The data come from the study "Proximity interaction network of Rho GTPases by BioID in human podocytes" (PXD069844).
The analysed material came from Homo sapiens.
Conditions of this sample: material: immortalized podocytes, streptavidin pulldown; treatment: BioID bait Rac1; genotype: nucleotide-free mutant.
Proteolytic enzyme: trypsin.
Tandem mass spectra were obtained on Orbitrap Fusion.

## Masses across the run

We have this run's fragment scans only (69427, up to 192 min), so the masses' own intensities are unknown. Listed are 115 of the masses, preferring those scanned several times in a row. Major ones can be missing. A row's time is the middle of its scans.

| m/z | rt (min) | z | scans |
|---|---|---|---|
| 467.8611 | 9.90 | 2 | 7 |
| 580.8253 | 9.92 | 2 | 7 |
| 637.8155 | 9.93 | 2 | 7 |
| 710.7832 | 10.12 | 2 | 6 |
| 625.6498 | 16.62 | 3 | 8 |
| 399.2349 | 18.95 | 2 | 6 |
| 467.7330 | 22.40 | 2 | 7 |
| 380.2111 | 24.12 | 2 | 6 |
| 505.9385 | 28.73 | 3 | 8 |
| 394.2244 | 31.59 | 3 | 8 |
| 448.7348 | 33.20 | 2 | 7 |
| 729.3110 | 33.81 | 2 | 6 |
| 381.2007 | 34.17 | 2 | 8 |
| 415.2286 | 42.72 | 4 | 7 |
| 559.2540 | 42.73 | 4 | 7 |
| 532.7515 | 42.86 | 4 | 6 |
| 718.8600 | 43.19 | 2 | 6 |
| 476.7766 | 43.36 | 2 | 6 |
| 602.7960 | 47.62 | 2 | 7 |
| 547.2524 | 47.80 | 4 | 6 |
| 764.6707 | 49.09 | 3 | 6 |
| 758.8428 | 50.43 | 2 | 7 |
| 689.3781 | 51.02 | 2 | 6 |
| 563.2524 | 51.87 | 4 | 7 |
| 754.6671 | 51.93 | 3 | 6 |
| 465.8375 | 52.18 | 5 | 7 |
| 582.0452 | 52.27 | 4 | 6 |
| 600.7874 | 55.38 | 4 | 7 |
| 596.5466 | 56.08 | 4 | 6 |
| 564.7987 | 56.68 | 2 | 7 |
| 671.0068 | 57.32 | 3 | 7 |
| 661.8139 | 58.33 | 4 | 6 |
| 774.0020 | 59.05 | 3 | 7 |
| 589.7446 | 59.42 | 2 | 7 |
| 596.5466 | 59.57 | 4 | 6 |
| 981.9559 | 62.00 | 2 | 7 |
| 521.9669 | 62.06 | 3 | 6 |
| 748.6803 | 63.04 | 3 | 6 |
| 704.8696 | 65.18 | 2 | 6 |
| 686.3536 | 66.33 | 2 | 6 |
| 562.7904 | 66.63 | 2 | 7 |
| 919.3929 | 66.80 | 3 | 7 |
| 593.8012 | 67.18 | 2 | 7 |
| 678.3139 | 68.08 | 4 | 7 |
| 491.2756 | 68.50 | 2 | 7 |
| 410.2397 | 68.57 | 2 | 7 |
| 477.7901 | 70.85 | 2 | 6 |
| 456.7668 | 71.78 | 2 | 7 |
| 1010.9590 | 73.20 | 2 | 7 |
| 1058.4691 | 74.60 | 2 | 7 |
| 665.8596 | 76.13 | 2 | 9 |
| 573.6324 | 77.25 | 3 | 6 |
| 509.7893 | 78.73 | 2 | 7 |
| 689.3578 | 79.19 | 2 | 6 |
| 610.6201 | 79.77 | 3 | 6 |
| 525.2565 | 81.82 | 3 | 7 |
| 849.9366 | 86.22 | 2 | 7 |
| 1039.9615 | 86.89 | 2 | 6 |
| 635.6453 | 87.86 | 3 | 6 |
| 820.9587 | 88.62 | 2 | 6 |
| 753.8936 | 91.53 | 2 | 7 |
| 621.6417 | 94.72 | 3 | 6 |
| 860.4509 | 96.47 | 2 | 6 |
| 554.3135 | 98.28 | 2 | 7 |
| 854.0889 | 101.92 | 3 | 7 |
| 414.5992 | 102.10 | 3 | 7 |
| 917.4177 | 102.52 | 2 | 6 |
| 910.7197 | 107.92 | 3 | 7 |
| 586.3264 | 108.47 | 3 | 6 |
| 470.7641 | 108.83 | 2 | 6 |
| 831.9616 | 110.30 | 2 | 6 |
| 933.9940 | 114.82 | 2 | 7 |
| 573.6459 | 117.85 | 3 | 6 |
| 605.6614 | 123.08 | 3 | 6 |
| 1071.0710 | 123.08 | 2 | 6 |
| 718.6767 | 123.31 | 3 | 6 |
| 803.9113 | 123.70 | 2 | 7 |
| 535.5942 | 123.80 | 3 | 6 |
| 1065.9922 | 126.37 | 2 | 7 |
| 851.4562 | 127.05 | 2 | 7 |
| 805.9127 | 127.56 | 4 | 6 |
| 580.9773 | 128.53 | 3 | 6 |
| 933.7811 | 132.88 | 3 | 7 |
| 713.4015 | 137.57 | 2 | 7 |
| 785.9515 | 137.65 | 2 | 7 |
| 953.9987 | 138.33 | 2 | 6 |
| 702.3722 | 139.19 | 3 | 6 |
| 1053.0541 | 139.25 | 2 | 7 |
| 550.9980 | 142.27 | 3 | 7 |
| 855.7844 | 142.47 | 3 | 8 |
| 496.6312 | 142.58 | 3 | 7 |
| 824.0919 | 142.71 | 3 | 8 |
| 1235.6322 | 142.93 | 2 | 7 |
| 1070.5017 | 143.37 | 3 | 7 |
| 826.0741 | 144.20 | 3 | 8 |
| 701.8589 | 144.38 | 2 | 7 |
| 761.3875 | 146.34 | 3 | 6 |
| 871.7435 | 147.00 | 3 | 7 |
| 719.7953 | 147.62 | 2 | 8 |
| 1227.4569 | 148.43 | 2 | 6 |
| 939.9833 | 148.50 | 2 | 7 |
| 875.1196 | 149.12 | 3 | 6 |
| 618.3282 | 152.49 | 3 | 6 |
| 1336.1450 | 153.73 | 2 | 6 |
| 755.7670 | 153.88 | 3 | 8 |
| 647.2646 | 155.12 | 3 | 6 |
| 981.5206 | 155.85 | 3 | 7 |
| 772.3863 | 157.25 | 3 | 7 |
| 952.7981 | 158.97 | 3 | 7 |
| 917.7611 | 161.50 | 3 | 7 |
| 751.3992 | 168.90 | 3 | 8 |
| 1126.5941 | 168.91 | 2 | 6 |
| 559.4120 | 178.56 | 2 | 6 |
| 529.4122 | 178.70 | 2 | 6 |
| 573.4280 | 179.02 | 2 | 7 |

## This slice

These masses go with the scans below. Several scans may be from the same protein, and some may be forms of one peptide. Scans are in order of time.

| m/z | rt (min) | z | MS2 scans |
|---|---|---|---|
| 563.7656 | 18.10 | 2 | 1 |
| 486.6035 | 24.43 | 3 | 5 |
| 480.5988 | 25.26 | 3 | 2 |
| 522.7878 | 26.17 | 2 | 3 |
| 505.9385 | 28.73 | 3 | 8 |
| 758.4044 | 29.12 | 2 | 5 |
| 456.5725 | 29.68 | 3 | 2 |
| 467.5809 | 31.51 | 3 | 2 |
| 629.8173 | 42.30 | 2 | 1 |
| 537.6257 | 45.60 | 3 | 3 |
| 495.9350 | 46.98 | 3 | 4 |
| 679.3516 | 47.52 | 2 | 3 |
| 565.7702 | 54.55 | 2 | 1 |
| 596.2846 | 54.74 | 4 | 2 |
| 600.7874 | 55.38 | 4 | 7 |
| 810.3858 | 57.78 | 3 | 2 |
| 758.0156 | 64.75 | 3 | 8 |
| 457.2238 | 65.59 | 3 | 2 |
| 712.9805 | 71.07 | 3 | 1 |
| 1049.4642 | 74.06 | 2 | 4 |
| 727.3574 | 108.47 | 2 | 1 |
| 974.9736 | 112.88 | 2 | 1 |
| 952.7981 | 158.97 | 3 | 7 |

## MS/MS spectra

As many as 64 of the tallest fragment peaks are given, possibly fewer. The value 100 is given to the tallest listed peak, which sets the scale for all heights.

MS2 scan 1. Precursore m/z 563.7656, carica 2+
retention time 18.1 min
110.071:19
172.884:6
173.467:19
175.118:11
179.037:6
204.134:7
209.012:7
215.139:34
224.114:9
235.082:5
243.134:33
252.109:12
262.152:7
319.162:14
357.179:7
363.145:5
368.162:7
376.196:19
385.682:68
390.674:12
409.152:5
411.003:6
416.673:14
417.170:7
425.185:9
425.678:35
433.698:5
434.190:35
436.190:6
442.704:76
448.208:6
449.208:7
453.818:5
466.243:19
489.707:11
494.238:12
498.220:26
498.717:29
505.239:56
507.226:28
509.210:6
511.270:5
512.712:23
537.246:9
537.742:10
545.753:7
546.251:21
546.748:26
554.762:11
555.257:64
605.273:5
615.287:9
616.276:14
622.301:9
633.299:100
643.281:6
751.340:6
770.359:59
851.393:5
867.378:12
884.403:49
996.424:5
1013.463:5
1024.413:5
Annotation:
m/z 175.118: y(1)
m/z 262.152: y(2)
m/z 376.196: y(3)
m/z 505.239: y(4)
m/z 633.299: y(5)
m/z 770.359: y(6)
m/z 385.682: y(6)++
m/z 884.403: y(7)
m/z 442.704: y(7)++
m/z 507.226: y(8)++
m/z 243.134: b(2)
m/z 357.179: b(3)
m/z 494.238: b(4)
m/z 622.301: b(5)
m/z 751.340: b(6)
m/z 615.287: y(5)-H2O
m/z 616.276: y(5)-NH3
m/z 867.378: y(7)-NH3
m/z 433.698: y(7)-H2O++
m/z 434.190: y(7)-NH3++
m/z 996.424: y(8)-NH3
m/z 498.220: y(8)-H2O++
m/z 498.717: y(8)-NH3++
m/z 605.273: b(5)-NH3
m/z 215.139: a(2)
m/z 466.243: a(4)
m/z 554.762: precursor-H2O++
m/z 555.257: precursor-NH3++
m/z 224.114: internal-NH-CO
m/z 252.109: internal-NH
m/z 509.210: internal-ENHQ
m/z 110.071: immonium H
First choice: LENHQENSR
Reliability: 99%
Also possible: none close

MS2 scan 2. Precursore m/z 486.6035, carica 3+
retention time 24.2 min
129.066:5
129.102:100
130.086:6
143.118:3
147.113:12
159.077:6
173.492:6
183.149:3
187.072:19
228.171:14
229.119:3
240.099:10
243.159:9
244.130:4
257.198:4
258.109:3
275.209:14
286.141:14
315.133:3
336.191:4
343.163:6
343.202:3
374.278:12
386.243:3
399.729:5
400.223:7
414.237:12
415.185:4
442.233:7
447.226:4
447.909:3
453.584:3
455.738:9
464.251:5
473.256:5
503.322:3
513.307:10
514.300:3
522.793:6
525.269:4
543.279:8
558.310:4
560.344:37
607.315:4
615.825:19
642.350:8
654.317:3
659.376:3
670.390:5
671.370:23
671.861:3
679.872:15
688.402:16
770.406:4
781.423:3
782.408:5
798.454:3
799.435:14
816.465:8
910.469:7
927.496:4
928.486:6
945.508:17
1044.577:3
Annotation:
m/z 147.113: y(1)
m/z 275.209: y(2)
m/z 374.278: y(3)
m/z 503.322: y(4)
m/z 560.344: y(5)
m/z 688.402: y(6)
m/z 816.465: y(7)
m/z 945.508: y(8)
m/z 473.256: y(8)++
m/z 1044.577: y(9)
m/z 522.793: y(9)++
m/z 558.310: y(10)++
m/z 615.825: y(11)++
m/z 679.872: y(12)++
m/z 453.584: y(12)+++
m/z 228.171: b(2)
m/z 343.202: b(3)
m/z 414.237: b(4)
m/z 513.307: b(5)
m/z 642.350: b(6)
m/z 770.406: b(7)
m/z 129.102: y(1)-H2O
m/z 130.086: y(1)-NH3
m/z 257.198: y(2)-H2O
m/z 243.159: y(4)-H2O++
m/z 670.390: y(6)-H2O
m/z 671.370: y(6)-NH3
m/z 336.191: y(6)-NH3++
m/z 798.454: y(7)-H2O
m/z 799.435: y(7)-NH3
m/z 399.729: y(7)-H2O++
m/z 400.223: y(7)-NH3++
m/z 927.496: y(8)-H2O
m/z 928.486: y(8)-NH3
m/z 464.251: y(8)-H2O++
m/z 607.315: y(11)-NH3++
m/z 386.243: a(4)
m/z 159.077: internal-DA-CO
m/z 187.072: internal-DA
m/z 229.119: internal-VE
m/z 240.099: internal-EQ-H2O
m/z 244.130: internal-KD
m/z 258.109: internal-EQ
m/z 286.141: internal-DAV
m/z 315.133: internal-QGE
m/z 415.185: internal-DAVE
First choice: VKDAVEQQGEVKK
Reliability: 99%
Also possible: none close

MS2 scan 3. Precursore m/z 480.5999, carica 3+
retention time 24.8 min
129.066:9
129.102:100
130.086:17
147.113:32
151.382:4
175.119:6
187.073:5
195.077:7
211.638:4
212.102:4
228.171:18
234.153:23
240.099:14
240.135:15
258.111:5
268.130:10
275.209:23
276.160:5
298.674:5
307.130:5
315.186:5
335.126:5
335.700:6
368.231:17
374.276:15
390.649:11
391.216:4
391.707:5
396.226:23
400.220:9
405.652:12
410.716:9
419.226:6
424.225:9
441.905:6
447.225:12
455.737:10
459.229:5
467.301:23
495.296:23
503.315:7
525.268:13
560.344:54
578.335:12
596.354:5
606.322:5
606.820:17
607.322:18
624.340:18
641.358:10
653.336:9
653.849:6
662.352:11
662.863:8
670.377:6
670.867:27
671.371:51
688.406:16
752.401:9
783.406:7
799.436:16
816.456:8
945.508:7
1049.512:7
Against scan 2, the neutral mass is about 18.01 Da lighter. The peaks in common include scan 2's y(1), y(2), y(3), y(4), y(5), y(6), y(7) and y(8). Moved by the same mass, divided by the ion's charge: scan 2's b(4) to 396.226, b(5) to 495.296, b(6) to 624.340, b(7) to 752.401, y(11)++ to 606.820.
Annotation:
m/z 147.113: y(1)
m/z 275.209: y(2)
m/z 374.276: y(3)
m/z 503.315: y(4)
m/z 560.344: y(5)
m/z 688.406: y(6)
m/z 816.456: y(7)
m/z 945.508: y(8)
m/z 606.820: y(11)++
m/z 670.867: y(12)++
m/z 228.171: b(2)
m/z 396.226: b(4)
m/z 495.296: b(5)
m/z 624.340: b(6)
m/z 752.401: b(7)
m/z 129.102: y(1)-H2O
m/z 130.086: y(1)-NH3
m/z 671.371: y(6)-NH3
m/z 335.700: y(6)-H2O++
m/z 799.436: y(7)-NH3
m/z 400.220: y(7)-NH3++
m/z 662.352: y(12)-NH3++
m/z 606.322: b(6)-H2O
m/z 607.322: b(6)-NH3
m/z 1049.512: b(10)-NH3
m/z 368.231: a(4)
m/z 467.301: a(5)
m/z 187.073: internal-GE
m/z 240.099: internal-EQ-H2O
m/z 258.111: internal-EQ
m/z 268.130: internal-D[Dehydrated]AV
First choice: VKD[Dehydrated]AVEQQGEVKK
Reliability: 85%
Also possible: none close

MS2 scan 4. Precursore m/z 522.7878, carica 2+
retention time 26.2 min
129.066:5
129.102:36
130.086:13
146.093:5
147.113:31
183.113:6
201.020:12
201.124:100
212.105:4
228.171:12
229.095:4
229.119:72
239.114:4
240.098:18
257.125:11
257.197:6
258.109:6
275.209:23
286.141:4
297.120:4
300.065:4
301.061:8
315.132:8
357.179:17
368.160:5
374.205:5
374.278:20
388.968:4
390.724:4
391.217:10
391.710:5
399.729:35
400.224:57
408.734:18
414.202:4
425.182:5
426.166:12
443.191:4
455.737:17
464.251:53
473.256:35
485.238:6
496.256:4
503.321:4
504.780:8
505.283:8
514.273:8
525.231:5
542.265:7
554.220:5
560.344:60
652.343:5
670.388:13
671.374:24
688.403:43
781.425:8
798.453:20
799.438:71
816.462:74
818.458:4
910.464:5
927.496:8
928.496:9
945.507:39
Relative to scan 2, this peptide measures about 413.23 Da lighter. Shared peaks include that scan's y(2), y(3), y(4), y(5), y(6), y(7), y(8) and y(8)++. Shifted by that mass: that scan's b(6) to 229.119 (b(2) here), b(7) to 357.179 (b(3) here).
Annotation:
m/z 147.113: y(1)
m/z 275.209: y(2)
m/z 374.278: y(3)
m/z 503.321: y(4)
m/z 560.344: y(5)
m/z 688.403: y(6)
m/z 816.462: y(7)
m/z 408.734: y(7)++
m/z 945.507: y(8)
m/z 473.256: y(8)++
m/z 229.119: b(2)
m/z 357.179: b(3)
m/z 485.238: b(4)
m/z 542.265: b(5)
m/z 129.102: y(1)-H2O
m/z 130.086: y(1)-NH3
m/z 257.197: y(2)-H2O
m/z 670.388: y(6)-H2O
m/z 671.374: y(6)-NH3
m/z 798.453: y(7)-H2O
m/z 799.438: y(7)-NH3
m/z 399.729: y(7)-H2O++
m/z 400.224: y(7)-NH3++
m/z 927.496: y(8)-H2O
m/z 464.251: y(8)-H2O++
m/z 525.231: b(5)-NH3
m/z 201.124: a(2)
m/z 514.273: precursor-NH3++
m/z 228.171: internal-VK
m/z 240.098: internal-EQ-H2O
m/z 257.125: internal-QQ
m/z 258.109: internal-EQ
m/z 286.141: internal-GEV
m/z 297.120: internal-QGE-H2O
m/z 315.132: internal-QGE
m/z 414.202: internal-QGEV
m/z 443.191: internal-EQQG
First choice: VEQQGEVKK
Reliability: 99%
Also possible: none close

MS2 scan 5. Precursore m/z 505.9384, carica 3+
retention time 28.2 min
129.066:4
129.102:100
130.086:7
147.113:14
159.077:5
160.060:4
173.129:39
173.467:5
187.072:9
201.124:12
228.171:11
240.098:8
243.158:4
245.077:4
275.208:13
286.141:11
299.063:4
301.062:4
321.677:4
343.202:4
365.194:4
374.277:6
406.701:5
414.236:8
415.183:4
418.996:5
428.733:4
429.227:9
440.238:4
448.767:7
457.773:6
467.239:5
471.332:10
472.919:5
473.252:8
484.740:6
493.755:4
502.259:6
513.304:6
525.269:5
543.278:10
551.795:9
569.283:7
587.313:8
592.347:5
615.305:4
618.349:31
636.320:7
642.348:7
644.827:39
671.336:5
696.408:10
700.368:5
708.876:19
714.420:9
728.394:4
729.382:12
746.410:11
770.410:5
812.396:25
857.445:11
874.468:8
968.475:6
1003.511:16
Annotation: no ion series assigned
First choice: not identified

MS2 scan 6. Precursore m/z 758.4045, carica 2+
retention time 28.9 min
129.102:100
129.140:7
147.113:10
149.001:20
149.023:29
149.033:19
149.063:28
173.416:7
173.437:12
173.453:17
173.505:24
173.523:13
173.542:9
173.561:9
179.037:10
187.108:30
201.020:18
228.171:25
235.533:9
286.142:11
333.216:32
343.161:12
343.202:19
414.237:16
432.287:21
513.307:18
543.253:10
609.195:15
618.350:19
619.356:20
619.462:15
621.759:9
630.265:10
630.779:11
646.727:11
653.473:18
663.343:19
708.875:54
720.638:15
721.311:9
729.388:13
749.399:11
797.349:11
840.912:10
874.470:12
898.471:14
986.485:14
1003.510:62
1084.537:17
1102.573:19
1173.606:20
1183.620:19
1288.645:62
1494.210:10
Against scan 2, this peptide measures about 58.01 Da heavier. Recurring here: that scan's b(2), b(3), b(4), b(5) and y(1). Moved by the same mass: that scan's y(2) to 333.216, y(3) to 432.287, y(5) to 618.350, y(7) to 874.470, y(8) to 1003.510.
Annotation:
m/z 147.113: y(1)
m/z 333.216: y(2)
m/z 432.287: y(3)
m/z 618.350: y(5)
m/z 874.470: y(7)
m/z 1003.510: y(8)
m/z 1102.573: y(9)
m/z 1173.606: y(10)
m/z 1288.645: y(11)
m/z 708.875: y(12)++
m/z 228.171: b(2)
m/z 343.202: b(3)
m/z 414.237: b(4)
m/z 513.307: b(5)
m/z 898.471: b(8)
m/z 1084.537: b(10)
m/z 1183.620: b(11)
m/z 129.102: y(1)-H2O
m/z 729.388: y(6)-NH3
m/z 986.485: y(8)-NH3
m/z 749.399: precursor-H2O++
m/z 286.142: internal-DAV
First choice: VKDAVEQQGEVK[Carboxymethyl]K
Reliability: 75%
Also possible: none close

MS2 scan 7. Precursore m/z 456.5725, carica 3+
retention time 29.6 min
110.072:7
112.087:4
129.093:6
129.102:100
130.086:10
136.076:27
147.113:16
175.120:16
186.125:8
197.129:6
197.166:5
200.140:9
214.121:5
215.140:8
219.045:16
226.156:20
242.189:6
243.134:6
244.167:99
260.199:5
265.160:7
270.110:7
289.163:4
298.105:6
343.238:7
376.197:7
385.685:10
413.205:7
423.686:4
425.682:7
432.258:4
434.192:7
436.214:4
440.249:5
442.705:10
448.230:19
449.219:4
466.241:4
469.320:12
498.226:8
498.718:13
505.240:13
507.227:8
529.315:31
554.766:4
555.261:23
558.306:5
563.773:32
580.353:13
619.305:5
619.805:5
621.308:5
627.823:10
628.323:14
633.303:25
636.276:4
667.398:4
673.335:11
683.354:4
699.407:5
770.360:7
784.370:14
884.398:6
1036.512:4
Against scan 1, this peptide measures about 241.18 Da heavier. The peaks in common include scan 1's y(3), y(4), y(5), y(6), y(6)++, y(7), y(7)++ and y(8)++.
Annotation:
m/z 175.120: y(1)
m/z 376.197: y(3)
m/z 505.240: y(4)
m/z 633.303: y(5)
m/z 770.360: y(6)
m/z 385.685: y(6)++
m/z 884.398: y(7)
m/z 442.705: y(7)++
m/z 507.227: y(8)++
m/z 563.773: y(9)++
m/z 627.823: y(10)++
m/z 242.189: b(2)
m/z 434.192: y(7)-NH3++
m/z 498.226: y(8)-H2O++
m/z 498.718: y(8)-NH3++
m/z 554.766: y(9)-H2O++
m/z 555.261: y(9)-NH3++
m/z 619.305: y(10)-NH3++
m/z 580.353: b(5)-H2O
m/z 110.072: immonium H
m/z 112.087: immonium R-NH3
m/z 619.805: y(10)-NH3++ iso1
m/z 628.323: y(10)++ iso1
First choice: LKLENHQENSR
Reliability: 99%
Also possible: none close

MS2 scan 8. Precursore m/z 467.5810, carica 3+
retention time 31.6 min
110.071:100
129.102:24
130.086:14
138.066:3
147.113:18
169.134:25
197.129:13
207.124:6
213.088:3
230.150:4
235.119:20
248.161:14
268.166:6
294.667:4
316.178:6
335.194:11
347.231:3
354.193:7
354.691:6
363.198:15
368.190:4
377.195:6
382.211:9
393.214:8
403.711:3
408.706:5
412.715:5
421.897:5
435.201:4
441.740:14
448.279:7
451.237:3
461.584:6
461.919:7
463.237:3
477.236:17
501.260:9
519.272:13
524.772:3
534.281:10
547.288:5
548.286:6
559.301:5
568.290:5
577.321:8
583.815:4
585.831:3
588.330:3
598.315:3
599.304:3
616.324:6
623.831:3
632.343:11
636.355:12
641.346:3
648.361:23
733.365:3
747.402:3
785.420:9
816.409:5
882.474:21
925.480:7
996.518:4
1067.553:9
Annotation:
m/z 147.113: y(1)
m/z 248.161: y(2)
m/z 335.194: y(3)
m/z 448.279: y(4)
m/z 577.321: y(5)
m/z 648.361: y(6)
m/z 785.420: y(7)
m/z 393.214: y(7)++
m/z 882.474: y(8)
m/z 441.740: y(8)++
m/z 996.518: y(9)
m/z 1067.553: y(10)
m/z 534.281: y(10)++
m/z 583.815: y(11)++
m/z 632.343: y(12)++
m/z 421.897: y(12)+++
m/z 235.119: b(2)
m/z 519.272: b(5)
m/z 616.324: b(6)
m/z 377.195: b(7)++
m/z 412.715: b(8)++
m/z 477.236: b(9)++
m/z 129.102: y(1)-H2O
m/z 130.086: y(1)-NH3
m/z 230.150: y(2)-H2O
m/z 623.831: y(12)-NH3++
m/z 316.178: b(3)-H2O
m/z 501.260: b(5)-H2O
m/z 598.315: b(6)-H2O
m/z 368.190: b(7)-H2O++
m/z 403.711: b(8)-H2O++
m/z 524.772: b(10)-H2O++
m/z 568.290: b(11)-H2O++
m/z 207.124: a(2)
m/z 588.330: a(6)
m/z 461.584: precursor-H2O+++
m/z 169.134: internal-PV-CO
m/z 197.129: internal-PV
m/z 268.166: internal-PVA
m/z 382.211: internal-PVAN
m/z 435.201: internal-PHAE
m/z 548.286: internal-PHAEI
m/z 110.071: immonium H
m/z 461.919: precursor-H2O+++ iso1
First choice: HPVANPHAEISTK
Reliability: 99%
Also possible: none close

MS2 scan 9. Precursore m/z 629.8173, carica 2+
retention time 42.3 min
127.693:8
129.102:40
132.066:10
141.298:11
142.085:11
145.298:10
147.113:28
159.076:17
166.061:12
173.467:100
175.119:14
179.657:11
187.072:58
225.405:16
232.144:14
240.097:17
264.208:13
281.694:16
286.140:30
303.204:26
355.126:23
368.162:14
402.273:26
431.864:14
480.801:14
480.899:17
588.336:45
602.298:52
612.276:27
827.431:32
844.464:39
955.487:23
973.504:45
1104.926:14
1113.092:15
Annotation:
m/z 147.113: y(1)
m/z 303.204: y(2)
m/z 402.273: y(3)
m/z 588.336: y(5)
m/z 844.464: y(7)
m/z 973.504: y(8)
m/z 187.072: b(2)
m/z 286.140: b(3)
m/z 129.102: y(1)-H2O
m/z 827.431: y(7)-NH3
m/z 955.487: y(8)-H2O
m/z 159.076: a(2)
First choice: DAVEQQGEVK[Formyl]K
Reliability: 90%
Also possible: none close

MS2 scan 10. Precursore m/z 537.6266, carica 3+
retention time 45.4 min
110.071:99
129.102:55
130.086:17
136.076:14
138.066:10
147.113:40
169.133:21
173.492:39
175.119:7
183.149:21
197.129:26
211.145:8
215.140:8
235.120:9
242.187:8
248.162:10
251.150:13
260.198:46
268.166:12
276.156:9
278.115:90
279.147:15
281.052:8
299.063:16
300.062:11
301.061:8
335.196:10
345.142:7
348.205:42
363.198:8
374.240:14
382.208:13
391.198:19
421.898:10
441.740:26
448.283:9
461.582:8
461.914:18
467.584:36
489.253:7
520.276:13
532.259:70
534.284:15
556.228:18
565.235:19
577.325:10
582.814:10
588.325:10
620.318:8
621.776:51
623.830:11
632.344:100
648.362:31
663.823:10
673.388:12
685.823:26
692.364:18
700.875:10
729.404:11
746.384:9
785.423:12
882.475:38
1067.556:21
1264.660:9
Against scan 8, the neutral mass is about 210.14 Da heavier. The peaks in common include scan 8's y(6), y(7), y(8), y(8)++, y(10), y(10)++, y(12)++ and y(12)+++. Shifted by that mass: scan 8's b(5) to 729.404 (b(7) here).
Annotation:
m/z 147.113: y(1)
m/z 248.162: y(2)
m/z 335.196: y(3)
m/z 448.283: y(4)
m/z 577.325: y(5)
m/z 648.362: y(6)
m/z 785.423: y(7)
m/z 882.475: y(8)
m/z 441.740: y(8)++
m/z 1067.556: y(10)
m/z 534.284: y(10)++
m/z 632.344: y(12)++
m/z 421.898: y(12)+++
m/z 700.875: y(13)++
m/z 467.584: y(13)+++
m/z 211.145: b(2)
m/z 348.205: b(3)
m/z 729.404: b(7)
m/z 129.102: y(1)-H2O
m/z 130.086: y(1)-NH3
m/z 623.830: y(12)-NH3++
m/z 692.364: y(13)-NH3++
m/z 183.149: a(2)
m/z 169.133: internal-PV-CO
m/z 197.129: internal-PV
m/z 235.120: internal-HP
m/z 251.150: internal-LH
m/z 268.166: internal-PVA
m/z 110.071: immonium H
First choice: PLHPVANPHAEISTK
Reliability: 99%
Also possible: none close

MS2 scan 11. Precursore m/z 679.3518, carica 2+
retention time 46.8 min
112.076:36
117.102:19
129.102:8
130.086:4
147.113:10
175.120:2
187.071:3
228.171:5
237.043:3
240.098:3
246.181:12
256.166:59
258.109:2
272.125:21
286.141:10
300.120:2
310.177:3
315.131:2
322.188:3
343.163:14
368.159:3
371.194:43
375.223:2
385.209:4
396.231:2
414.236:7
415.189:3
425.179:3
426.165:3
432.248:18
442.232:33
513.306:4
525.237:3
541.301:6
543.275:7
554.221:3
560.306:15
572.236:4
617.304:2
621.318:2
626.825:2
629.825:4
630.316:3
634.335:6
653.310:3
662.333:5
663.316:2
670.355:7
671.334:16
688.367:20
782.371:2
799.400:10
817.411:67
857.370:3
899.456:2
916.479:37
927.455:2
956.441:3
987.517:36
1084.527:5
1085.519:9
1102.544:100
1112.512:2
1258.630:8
Annotation:
m/z 147.113: y(1)
m/z 246.181: y(2)
m/z 375.223: y(3)
m/z 432.248: y(4)
m/z 560.306: y(5)
m/z 688.367: y(6)
m/z 817.411: y(7)
m/z 916.479: y(8)
m/z 987.517: y(9)
m/z 1102.544: y(10)
m/z 1258.630: y(11)
m/z 629.825: y(11)++
m/z 256.166: b(2)
m/z 371.194: b(3)
m/z 442.232: b(4)
m/z 541.301: b(5)
m/z 129.102: y(1)-H2O
m/z 130.086: y(1)-NH3
m/z 414.236: y(4)-H2O
m/z 543.275: y(5)-NH3
m/z 671.334: y(6)-NH3
m/z 799.400: y(7)-H2O
m/z 899.456: y(8)-NH3
m/z 1084.527: y(10)-H2O
m/z 1085.519: y(10)-NH3
m/z 653.310: b(6)-NH3
m/z 228.171: a(2)
m/z 513.306: a(5)
m/z 670.355: precursor-H2O++
m/z 187.071: internal-DA
m/z 240.098: internal-EQ-H2O
m/z 258.109: internal-EQ
m/z 272.125: internal-K[Formyl]D
m/z 286.141: internal-DAV
m/z 315.131: internal-QGE
m/z 343.163: internal-K[Formyl]DA
First choice: VK[Formyl]DAVEQQGEVK
Reliability: 90%
Also possible: none close

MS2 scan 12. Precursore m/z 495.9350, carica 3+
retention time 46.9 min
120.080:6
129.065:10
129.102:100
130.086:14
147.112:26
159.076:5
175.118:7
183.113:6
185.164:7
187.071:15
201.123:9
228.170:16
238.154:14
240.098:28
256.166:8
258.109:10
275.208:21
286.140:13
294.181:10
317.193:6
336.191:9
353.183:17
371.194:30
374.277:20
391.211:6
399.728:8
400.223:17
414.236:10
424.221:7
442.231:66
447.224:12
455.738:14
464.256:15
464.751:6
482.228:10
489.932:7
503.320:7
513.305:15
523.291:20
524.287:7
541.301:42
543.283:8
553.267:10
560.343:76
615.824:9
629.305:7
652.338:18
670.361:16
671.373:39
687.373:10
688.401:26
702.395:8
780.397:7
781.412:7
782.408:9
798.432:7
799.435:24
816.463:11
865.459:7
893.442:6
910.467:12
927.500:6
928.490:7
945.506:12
Against scan 2, this peptide measures about 27.99 Da heavier. The peaks in common include that scan's y(2), y(3), y(4), y(5), y(6), y(7), y(8) and y(11)++. Shifted by that mass: scan 2's b(2) to 256.166, b(3) to 371.194, b(4) to 442.231, b(5) to 541.301.
Annotation:
m/z 147.112: y(1)
m/z 275.208: y(2)
m/z 374.277: y(3)
m/z 503.320: y(4)
m/z 560.343: y(5)
m/z 688.401: y(6)
m/z 816.463: y(7)
m/z 945.506: y(8)
m/z 615.824: y(11)++
m/z 256.166: b(2)
m/z 371.194: b(3)
m/z 442.231: b(4)
m/z 541.301: b(5)
m/z 129.102: y(1)-H2O
m/z 130.086: y(1)-NH3
m/z 671.373: y(6)-NH3
m/z 336.191: y(6)-NH3++
m/z 799.435: y(7)-NH3
m/z 399.728: y(7)-H2O++
m/z 400.223: y(7)-NH3++
m/z 927.500: y(8)-H2O
m/z 464.256: y(8)-H2O++
m/z 238.154: b(2)-H2O
m/z 353.183: b(3)-H2O
m/z 424.221: b(4)-H2O
m/z 523.291: b(5)-H2O
m/z 652.338: b(6)-H2O
m/z 780.397: b(7)-H2O
m/z 228.170: a(2)
m/z 414.236: a(4)
m/z 513.305: a(5)
m/z 489.932: precursor-H2O+++
m/z 159.076: internal-DA-CO
m/z 187.071: internal-DA
m/z 240.098: internal-EQ-H2O
m/z 258.109: internal-EQ
m/z 286.140: internal-DAV
First choice: [Formyl]-VKDAVEQQGEVKK
Reliability: 90%
Also possible: none close

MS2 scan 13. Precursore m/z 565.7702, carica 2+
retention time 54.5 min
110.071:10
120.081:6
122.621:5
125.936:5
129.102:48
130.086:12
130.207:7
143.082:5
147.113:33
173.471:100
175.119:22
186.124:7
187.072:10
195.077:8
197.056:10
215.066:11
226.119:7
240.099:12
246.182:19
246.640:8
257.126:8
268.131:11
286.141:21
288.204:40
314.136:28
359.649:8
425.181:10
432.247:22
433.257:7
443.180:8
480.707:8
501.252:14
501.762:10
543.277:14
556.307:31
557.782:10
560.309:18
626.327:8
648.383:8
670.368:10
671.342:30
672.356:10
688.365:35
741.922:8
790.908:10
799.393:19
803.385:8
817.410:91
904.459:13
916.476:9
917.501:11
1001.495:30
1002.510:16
Against scan 11, the neutral mass is about 227.16 Da lighter. Shared peaks include scan 11's y(1), y(2), y(4), y(5), y(6), y(7) and y(8). Moved by the same mass: scan 11's b(4) to 215.066 (b(2) here), b(5) to 314.136 (b(3) here).
Annotation:
m/z 147.113: y(1)
m/z 246.182: y(2)
m/z 432.247: y(4)
m/z 560.309: y(5)
m/z 688.365: y(6)
m/z 817.410: y(7)
m/z 916.476: y(8)
m/z 215.066: b(2)
m/z 314.136: b(3)
m/z 443.180: b(4)
m/z 129.102: y(1)-H2O
m/z 130.086: y(1)-NH3
m/z 543.277: y(5)-NH3
m/z 671.342: y(6)-NH3
m/z 799.393: y(7)-H2O
m/z 197.056: b(2)-H2O
m/z 187.072: a(2)
m/z 286.141: a(3)
m/z 257.126: internal-QQ
First choice: [Formyl]-DAVEQQGEVK
Reliability: 85%
Also possible: none close

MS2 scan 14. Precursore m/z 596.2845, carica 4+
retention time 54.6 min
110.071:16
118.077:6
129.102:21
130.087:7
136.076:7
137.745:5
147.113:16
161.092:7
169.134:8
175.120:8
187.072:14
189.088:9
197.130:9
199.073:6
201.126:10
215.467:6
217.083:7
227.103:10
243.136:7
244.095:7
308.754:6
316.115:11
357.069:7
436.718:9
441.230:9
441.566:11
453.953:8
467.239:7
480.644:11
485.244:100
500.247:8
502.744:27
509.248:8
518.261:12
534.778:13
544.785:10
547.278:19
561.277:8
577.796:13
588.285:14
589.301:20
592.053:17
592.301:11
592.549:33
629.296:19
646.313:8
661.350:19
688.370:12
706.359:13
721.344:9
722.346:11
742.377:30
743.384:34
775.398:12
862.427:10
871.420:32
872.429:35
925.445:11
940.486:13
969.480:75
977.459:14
Annotation:
m/z 175.120: y(1)
m/z 743.384: y(8)
m/z 872.429: y(9)
m/z 436.718: y(9)++
m/z 969.480: y(10)
m/z 485.244: y(10)++
m/z 534.778: y(11)++
m/z 629.296: b(6)
m/z 742.377: b(7)
m/z 871.420: b(8)
m/z 500.247: b(10)++
m/z 244.095: internal-GGE
m/z 316.115: internal-EAD
First choice: KGQEADLEAGGEEVPEAN[Ammonia-loss]GSAGKR
Reliability: 35%
Also possible: none close

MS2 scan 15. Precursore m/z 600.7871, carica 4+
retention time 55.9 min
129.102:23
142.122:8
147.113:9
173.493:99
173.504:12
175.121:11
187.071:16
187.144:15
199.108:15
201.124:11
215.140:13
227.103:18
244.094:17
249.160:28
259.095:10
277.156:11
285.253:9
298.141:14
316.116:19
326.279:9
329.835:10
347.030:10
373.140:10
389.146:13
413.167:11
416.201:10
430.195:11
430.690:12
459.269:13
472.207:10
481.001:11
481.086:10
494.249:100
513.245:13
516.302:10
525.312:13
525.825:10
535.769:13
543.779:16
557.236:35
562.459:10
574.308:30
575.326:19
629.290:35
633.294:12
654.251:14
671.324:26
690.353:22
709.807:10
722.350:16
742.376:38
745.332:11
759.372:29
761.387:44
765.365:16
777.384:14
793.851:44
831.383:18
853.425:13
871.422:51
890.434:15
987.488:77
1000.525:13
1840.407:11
Annotation:
m/z 175.121: y(1)
m/z 575.326: y(6)
m/z 690.353: y(7)
m/z 761.387: y(8)
m/z 890.434: y(9)
m/z 987.488: y(10)
m/z 494.249: y(10)++
m/z 329.835: y(10)+++
m/z 543.779: y(11)++
m/z 765.365: y(16)++
m/z 629.290: b(6)
m/z 742.376: b(7)
m/z 871.422: b(8)
m/z 244.094: internal-GGE
m/z 298.141: internal-PEA
m/z 316.116: internal-EAD
m/z 373.140: internal-GGEE
m/z 413.167: internal-PEAN[Deamidated]
First choice: KGQEADLEAGGEEVPEAN[Deamidated]GSAGKR
Reliability: 90%
Also possible: none close

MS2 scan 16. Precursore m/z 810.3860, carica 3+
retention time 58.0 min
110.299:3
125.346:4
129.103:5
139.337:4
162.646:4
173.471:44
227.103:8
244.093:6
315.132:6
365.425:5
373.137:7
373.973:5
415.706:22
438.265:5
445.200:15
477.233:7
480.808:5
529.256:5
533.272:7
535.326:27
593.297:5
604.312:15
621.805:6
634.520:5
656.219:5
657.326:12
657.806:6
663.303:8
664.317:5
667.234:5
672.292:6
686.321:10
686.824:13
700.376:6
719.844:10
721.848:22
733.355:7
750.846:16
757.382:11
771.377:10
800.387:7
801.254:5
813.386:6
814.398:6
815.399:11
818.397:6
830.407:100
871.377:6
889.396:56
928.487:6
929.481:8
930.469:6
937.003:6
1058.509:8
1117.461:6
Annotation:
m/z 533.272: y(6)
m/z 604.312: y(7)
m/z 733.355: y(8)
m/z 830.407: y(9)
m/z 415.706: y(9)++
m/z 929.481: y(10)
m/z 1058.509: y(11)
m/z 686.824: y(15)++
m/z 700.376: b(6)
m/z 815.399: b(7)
m/z 928.487: b(8)
m/z 529.256: b(9)++
m/z 593.297: b(11)++
m/z 621.805: b(12)++
m/z 686.321: b(13)++
m/z 750.846: b(14)++
m/z 800.387: b(15)++
m/z 129.103: y(1)-H2O
m/z 813.386: y(9)-NH3
m/z 227.103: internal-PE
m/z 244.093: internal-GGE
m/z 315.132: internal-GQE
m/z 373.137: internal-GGEE
First choice: KK[Carboxymethyl]GQEADLEAGGEEVPEANGSAGK
Reliability: 60%
Also possible: K[Carboxymethyl]KGQEADLEAGGEEVPEANGSAGK (10%)
The doubt is over which residue is modified.

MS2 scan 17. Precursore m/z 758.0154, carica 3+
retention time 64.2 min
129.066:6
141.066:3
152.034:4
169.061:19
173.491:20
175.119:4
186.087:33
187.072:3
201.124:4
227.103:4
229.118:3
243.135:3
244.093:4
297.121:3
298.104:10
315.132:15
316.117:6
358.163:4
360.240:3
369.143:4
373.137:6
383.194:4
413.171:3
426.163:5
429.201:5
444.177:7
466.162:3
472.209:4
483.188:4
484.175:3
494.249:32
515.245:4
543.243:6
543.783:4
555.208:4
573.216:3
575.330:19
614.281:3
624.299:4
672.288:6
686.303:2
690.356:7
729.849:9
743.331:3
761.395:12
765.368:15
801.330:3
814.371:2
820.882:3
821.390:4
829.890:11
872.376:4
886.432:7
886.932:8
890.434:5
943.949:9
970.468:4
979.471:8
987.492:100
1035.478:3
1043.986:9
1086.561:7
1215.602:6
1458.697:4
Compared with scan 15, the neutral mass is about 128.09 Da lighter. Recurring here: scan 15's y(6), y(7), y(8), y(9), y(10), y(10)++, y(11)++ and y(16)++. Moved by the same mass: scan 15's b(7) to 614.281 (b(6) here), b(8) to 743.331 (b(7) here).
Annotation:
m/z 175.119: y(1)
m/z 360.240: y(3)
m/z 575.330: y(6)
m/z 690.356: y(7)
m/z 761.395: y(8)
m/z 890.434: y(9)
m/z 987.492: y(10)
m/z 494.249: y(10)++
m/z 1086.561: y(11)
m/z 543.783: y(11)++
m/z 1215.602: y(12)
m/z 1458.697: y(15)
m/z 729.849: y(15)++
m/z 765.368: y(16)++
m/z 829.890: y(17)++
m/z 886.432: y(18)++
m/z 943.949: y(19)++
m/z 979.471: y(20)++
m/z 1043.986: y(21)++
m/z 186.087: b(2)
m/z 315.132: b(3)
m/z 614.281: b(6)
m/z 743.331: b(7)
m/z 970.468: y(10)-NH3
m/z 820.882: y(17)-H2O++
m/z 1035.478: y(21)-NH3++
m/z 169.061: b(2)-NH3
m/z 297.121: b(3)-H2O
m/z 298.104: b(3)-NH3
m/z 369.143: b(4)-NH3
m/z 483.188: b(5)-H2O
m/z 484.175: b(5)-NH3
m/z 129.066: internal-AG
m/z 187.072: internal-AD
m/z 201.124: internal-DL-CO
m/z 227.103: internal-PE
m/z 229.118: internal-DL
m/z 243.135: internal-LE
m/z 244.093: internal-GGE
m/z 316.117: internal-EAD
m/z 358.163: internal-DLE
m/z 373.137: internal-GGEE
m/z 413.171: internal-PEAN[Deamidated]
m/z 429.201: internal-EADL
m/z 444.177: internal-QEAD
m/z 821.390: y(17)-H2O++ iso1
m/z 886.932: y(18)++ iso1
First choice: GQEADLEAGGEEVPEAN[Deamidated]GSAGKR
Reliability: 99%
Also possible: none close

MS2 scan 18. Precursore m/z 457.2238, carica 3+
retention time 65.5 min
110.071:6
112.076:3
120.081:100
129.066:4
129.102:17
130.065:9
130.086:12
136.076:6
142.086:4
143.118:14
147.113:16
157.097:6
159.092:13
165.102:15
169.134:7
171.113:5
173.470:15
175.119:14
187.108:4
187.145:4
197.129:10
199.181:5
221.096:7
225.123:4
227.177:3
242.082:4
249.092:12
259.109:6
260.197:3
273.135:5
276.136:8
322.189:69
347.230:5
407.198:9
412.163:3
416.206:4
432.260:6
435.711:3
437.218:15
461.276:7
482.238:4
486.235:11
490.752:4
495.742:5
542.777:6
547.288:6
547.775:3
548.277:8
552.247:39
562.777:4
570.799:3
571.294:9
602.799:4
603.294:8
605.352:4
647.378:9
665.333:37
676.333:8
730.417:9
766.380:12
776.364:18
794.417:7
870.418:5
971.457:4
Annotation:
m/z 147.113: y(1)
m/z 260.197: y(2)
m/z 347.230: y(3)
m/z 461.276: y(4)
m/z 647.378: y(5)
m/z 794.417: y(6)
m/z 490.752: y(7)++
m/z 547.775: y(8)++
m/z 276.136: b(2)
m/z 129.102: y(1)-H2O
m/z 130.086: y(1)-NH3
m/z 730.417: y(6)-CH4SO
m/z 482.238: y(7)-NH3++
m/z 602.799: y(9)-H2O++
m/z 603.294: y(9)-NH3++
m/z 259.109: b(2)-NH3
m/z 120.081: immonium F
m/z 159.092: immonium W
First choice: FQNWM[Oxidation]K[Carboxymethyl]NSLK
Reliability: 75%
Also possible: none close

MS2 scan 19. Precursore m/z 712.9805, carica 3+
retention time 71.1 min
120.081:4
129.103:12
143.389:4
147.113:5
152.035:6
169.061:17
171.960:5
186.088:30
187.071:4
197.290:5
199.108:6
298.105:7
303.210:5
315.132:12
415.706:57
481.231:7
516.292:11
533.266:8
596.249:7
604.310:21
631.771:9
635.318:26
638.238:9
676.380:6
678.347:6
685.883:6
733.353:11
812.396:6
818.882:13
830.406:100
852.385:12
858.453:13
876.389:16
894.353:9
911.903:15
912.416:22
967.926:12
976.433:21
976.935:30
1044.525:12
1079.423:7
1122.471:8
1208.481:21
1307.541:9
Against scan 17, this peptide measures about 135.10 Da lighter. Shared peaks include scan 17's b(2) and b(3). Moved by the same mass, divided by the ion's charge: that scan's y(18)++ to 818.882 (y(17)++ here), y(19)++ to 876.389 (y(18)++ here), y(20)++ to 911.903 (y(19)++ here), y(21)++ to 976.433 (y(20)++ here).
Annotation:
m/z 147.113: y(1)
m/z 533.266: y(6)
m/z 604.310: y(7)
m/z 733.353: y(8)
m/z 830.406: y(9)
m/z 415.706: y(9)++
m/z 818.882: y(17)++
m/z 876.389: y(18)++
m/z 911.903: y(19)++
m/z 976.433: y(20)++
m/z 186.088: b(2)
m/z 315.132: b(3)
m/z 1079.423: b(11)
m/z 1208.481: b(12)
m/z 1307.541: b(13)
m/z 129.103: y(1)-H2O
m/z 812.396: y(9)-H2O
m/z 967.926: y(20)-NH3++
m/z 169.061: b(2)-NH3
m/z 298.105: b(3)-NH3
m/z 187.071: internal-AD
m/z 976.935: y(20)++ iso1
First choice: GQEADLEAGGEEVPEANGSAGK with a sodium ion in place of a proton (+21.982 Da) (unlocalised)
Reliability: 90%
Also possible: none close

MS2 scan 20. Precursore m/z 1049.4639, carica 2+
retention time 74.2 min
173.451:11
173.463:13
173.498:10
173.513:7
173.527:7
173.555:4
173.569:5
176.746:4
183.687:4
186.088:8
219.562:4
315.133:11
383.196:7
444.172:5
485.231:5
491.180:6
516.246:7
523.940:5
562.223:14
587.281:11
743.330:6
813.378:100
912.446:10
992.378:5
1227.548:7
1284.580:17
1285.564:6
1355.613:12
Annotation:
m/z 516.246: y(6)
m/z 587.281: y(7)
m/z 813.378: y(9)
m/z 912.446: y(10)
m/z 1227.548: y(13)
m/z 1284.580: y(14)
m/z 1355.613: y(15)
m/z 186.088: b(2)
m/z 315.133: b(3)
m/z 743.330: b(7)
m/z 1285.564: b(13)
m/z 444.172: internal-QEAD
First choice: GQEADLEAGGEEVPEAN[Ammonia-loss]GSAGK
Reliability: 35%
Also possible: none close

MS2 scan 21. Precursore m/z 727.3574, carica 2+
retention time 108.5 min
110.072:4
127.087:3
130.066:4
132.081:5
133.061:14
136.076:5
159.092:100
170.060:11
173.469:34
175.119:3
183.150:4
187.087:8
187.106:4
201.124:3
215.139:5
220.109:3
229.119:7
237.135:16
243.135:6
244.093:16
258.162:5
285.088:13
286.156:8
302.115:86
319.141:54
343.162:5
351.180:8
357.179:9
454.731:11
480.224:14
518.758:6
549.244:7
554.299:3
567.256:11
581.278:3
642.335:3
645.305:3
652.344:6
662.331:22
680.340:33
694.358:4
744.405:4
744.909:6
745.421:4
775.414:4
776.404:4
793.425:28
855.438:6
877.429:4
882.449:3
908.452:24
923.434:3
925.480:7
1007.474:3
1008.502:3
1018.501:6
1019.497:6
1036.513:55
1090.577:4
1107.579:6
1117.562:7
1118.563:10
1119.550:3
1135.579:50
Annotation:
m/z 133.061: y(1)
m/z 319.141: y(2)
m/z 237.135: b(2)
m/z 351.180: b(3)
m/z 480.224: b(4)
m/z 567.256: b(5)
m/z 680.340: b(6)
m/z 793.425: b(7)
m/z 908.452: b(8)
m/z 454.731: b(8)++
m/z 1036.513: b(9)
m/z 518.758: b(9)++
m/z 1135.579: b(10)
m/z 302.115: y(2)-NH3
m/z 549.244: b(5)-H2O
m/z 662.331: b(6)-H2O
m/z 775.414: b(7)-H2O
m/z 776.404: b(7)-NH3
m/z 1018.501: b(9)-H2O
m/z 1117.562: b(10)-H2O
m/z 1118.563: b(10)-NH3
m/z 652.344: a(6)
m/z 1107.579: a(10)
m/z 201.124: internal-SI
m/z 229.119: internal-LD
m/z 244.093: internal-NE
m/z 258.162: internal-VW-CO
m/z 286.156: internal-VW
m/z 343.162: internal-DQV
m/z 357.179: internal-LDQ
m/z 110.072: immonium H
m/z 159.092: immonium W
m/z 1019.497: b(9)-H2O iso1
First choice: VHNESILDQVWN
Reliability: 99%
Also possible: none close

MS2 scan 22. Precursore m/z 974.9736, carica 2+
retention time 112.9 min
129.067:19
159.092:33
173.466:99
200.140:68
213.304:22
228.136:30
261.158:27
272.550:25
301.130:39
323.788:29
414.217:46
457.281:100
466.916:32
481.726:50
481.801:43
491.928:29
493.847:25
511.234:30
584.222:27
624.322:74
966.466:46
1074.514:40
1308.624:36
Annotation:
m/z 261.158: y(2)
m/z 457.281: y(4)
m/z 1074.514: y(10)
m/z 1308.624: y(12)
m/z 228.136: b(2)
m/z 414.217: b(3)
m/z 511.234: b(4)-NH3
m/z 624.322: b(5)-NH3
m/z 200.140: a(2)
m/z 966.466: precursor-NH3++
m/z 301.130: internal-WN
m/z 159.092: immonium W
First choice: QVWNIFSEASNSEPVNK
Reliability: 90%
Also possible: none close

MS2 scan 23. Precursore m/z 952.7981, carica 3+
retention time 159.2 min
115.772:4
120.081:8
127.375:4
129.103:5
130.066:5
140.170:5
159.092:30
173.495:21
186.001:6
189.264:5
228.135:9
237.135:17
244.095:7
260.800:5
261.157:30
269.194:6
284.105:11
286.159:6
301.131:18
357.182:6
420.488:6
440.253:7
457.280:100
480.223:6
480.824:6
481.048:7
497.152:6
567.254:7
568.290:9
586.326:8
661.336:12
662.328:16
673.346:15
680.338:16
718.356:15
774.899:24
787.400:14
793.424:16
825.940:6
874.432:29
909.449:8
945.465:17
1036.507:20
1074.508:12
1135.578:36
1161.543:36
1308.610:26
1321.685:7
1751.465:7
Relative to scan 22, this peptide measures about 907.44 Da heavier. Shared peaks include that scan's y(2), y(4), y(10) and y(12). Shifted by that mass: scan 22's b(2) to 1135.578 (b(10) here).
Annotation:
m/z 261.157: y(2)
m/z 457.280: y(4)
m/z 586.326: y(5)
m/z 673.346: y(6)
m/z 787.400: y(7)
m/z 874.432: y(8)
m/z 945.465: y(9)
m/z 1074.508: y(10)
m/z 1161.543: y(11)
m/z 1308.610: y(12)
m/z 237.135: b(2)
m/z 480.223: b(4)
m/z 567.254: b(5)
m/z 680.338: b(6)
m/z 793.424: b(7)
m/z 1036.507: b(9)
m/z 1135.578: b(10)
m/z 568.290: b(10)++
m/z 661.336: b(11)++
m/z 718.356: b(12)++
m/z 774.899: b(13)++
m/z 129.103: y(1)-H2O
m/z 440.253: y(4)-NH3
m/z 662.328: b(6)-H2O
m/z 228.135: internal-QV
m/z 244.095: internal-NE
m/z 286.159: internal-VW
m/z 301.131: internal-WN
m/z 120.081: immonium F
m/z 159.092: immonium W
First choice: VHNESILDQVWNIFSEASNSEPVNK
Reliability: 99%
Also possible: none close

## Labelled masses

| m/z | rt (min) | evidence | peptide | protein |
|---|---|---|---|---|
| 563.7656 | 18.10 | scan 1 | LENHQENSR | LYAR |
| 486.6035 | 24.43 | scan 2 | VKDAVEQQGEVKK | LYAR |
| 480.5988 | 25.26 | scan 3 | VKD[Dehydrated]AVEQQGEVKK | LYAR |
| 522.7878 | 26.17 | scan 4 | VEQQGEVKK | LYAR |
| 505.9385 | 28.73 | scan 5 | unknown | - |
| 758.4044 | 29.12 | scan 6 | VKDAVEQQGEVK[Carboxymethyl]K (uncertain) | LYAR, if the peptide is right |
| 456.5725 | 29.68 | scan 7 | LKLENHQENSR | LYAR |
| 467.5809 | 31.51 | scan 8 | HPVANPHAEISTK | LYAR |
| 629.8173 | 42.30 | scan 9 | DAVEQQGEVK[Formyl]K | LYAR |
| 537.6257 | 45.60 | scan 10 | PLHPVANPHAEISTK | LYAR |
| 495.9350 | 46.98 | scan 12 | [Formyl]-VKDAVEQQGEVKK | LYAR |
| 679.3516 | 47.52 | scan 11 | VK[Formyl]DAVEQQGEVK | LYAR |
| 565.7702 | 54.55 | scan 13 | [Formyl]-DAVEQQGEVK | LYAR |
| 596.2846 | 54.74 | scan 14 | KGQEADLEAGGEEVPEAN[Ammonia-loss]GSAGKR (only a guess) | LYAR, if the peptide is right |
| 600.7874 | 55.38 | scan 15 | KGQEADLEAGGEEVPEAN[Deamidated]GSAGKR | LYAR |
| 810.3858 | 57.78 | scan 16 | KK[Carboxymethyl]GQEADLEAGGEEVPEANGSAGK (uncertain) | LYAR, if the peptide is right |
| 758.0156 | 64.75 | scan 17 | GQEADLEAGGEEVPEAN[Deamidated]GSAGKR | LYAR |
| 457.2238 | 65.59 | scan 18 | FQNWM[Oxidation]K[Carboxymethyl]NSLK (uncertain) | LYAR, if the peptide is right |
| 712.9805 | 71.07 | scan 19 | GQEADLEAGGEEVPEANGSAGK with a sodium ion in place of a proton (+21.982 Da) (unlocalised) | LYAR |
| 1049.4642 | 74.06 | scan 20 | GQEADLEAGGEEVPEAN[Ammonia-loss]GSAGK (only a guess) | LYAR, if the peptide is right |
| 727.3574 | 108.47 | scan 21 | VHNESILDQVWN | LYAR |
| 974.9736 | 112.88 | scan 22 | QVWNIFSEASNSEPVNK | LYAR |
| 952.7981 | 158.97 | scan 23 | VHNESILDQVWNIFSEASNSEPVNK | LYAR |

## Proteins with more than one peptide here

- Scans 1, 2, 3, 4, 7, 8, 9, 10, 11, 12, 13, 15, 17, 19, 21, 22 and 23: 15 peptides of Cell growth-regulating nucleolar protein (LYAR, Q9NX58). These scans cover residues 124-148, 154-168, 174-186, 206-216 and 225-248 of its 379 residues. Scans 6, 14, 16, 18 and 20 may belong here too.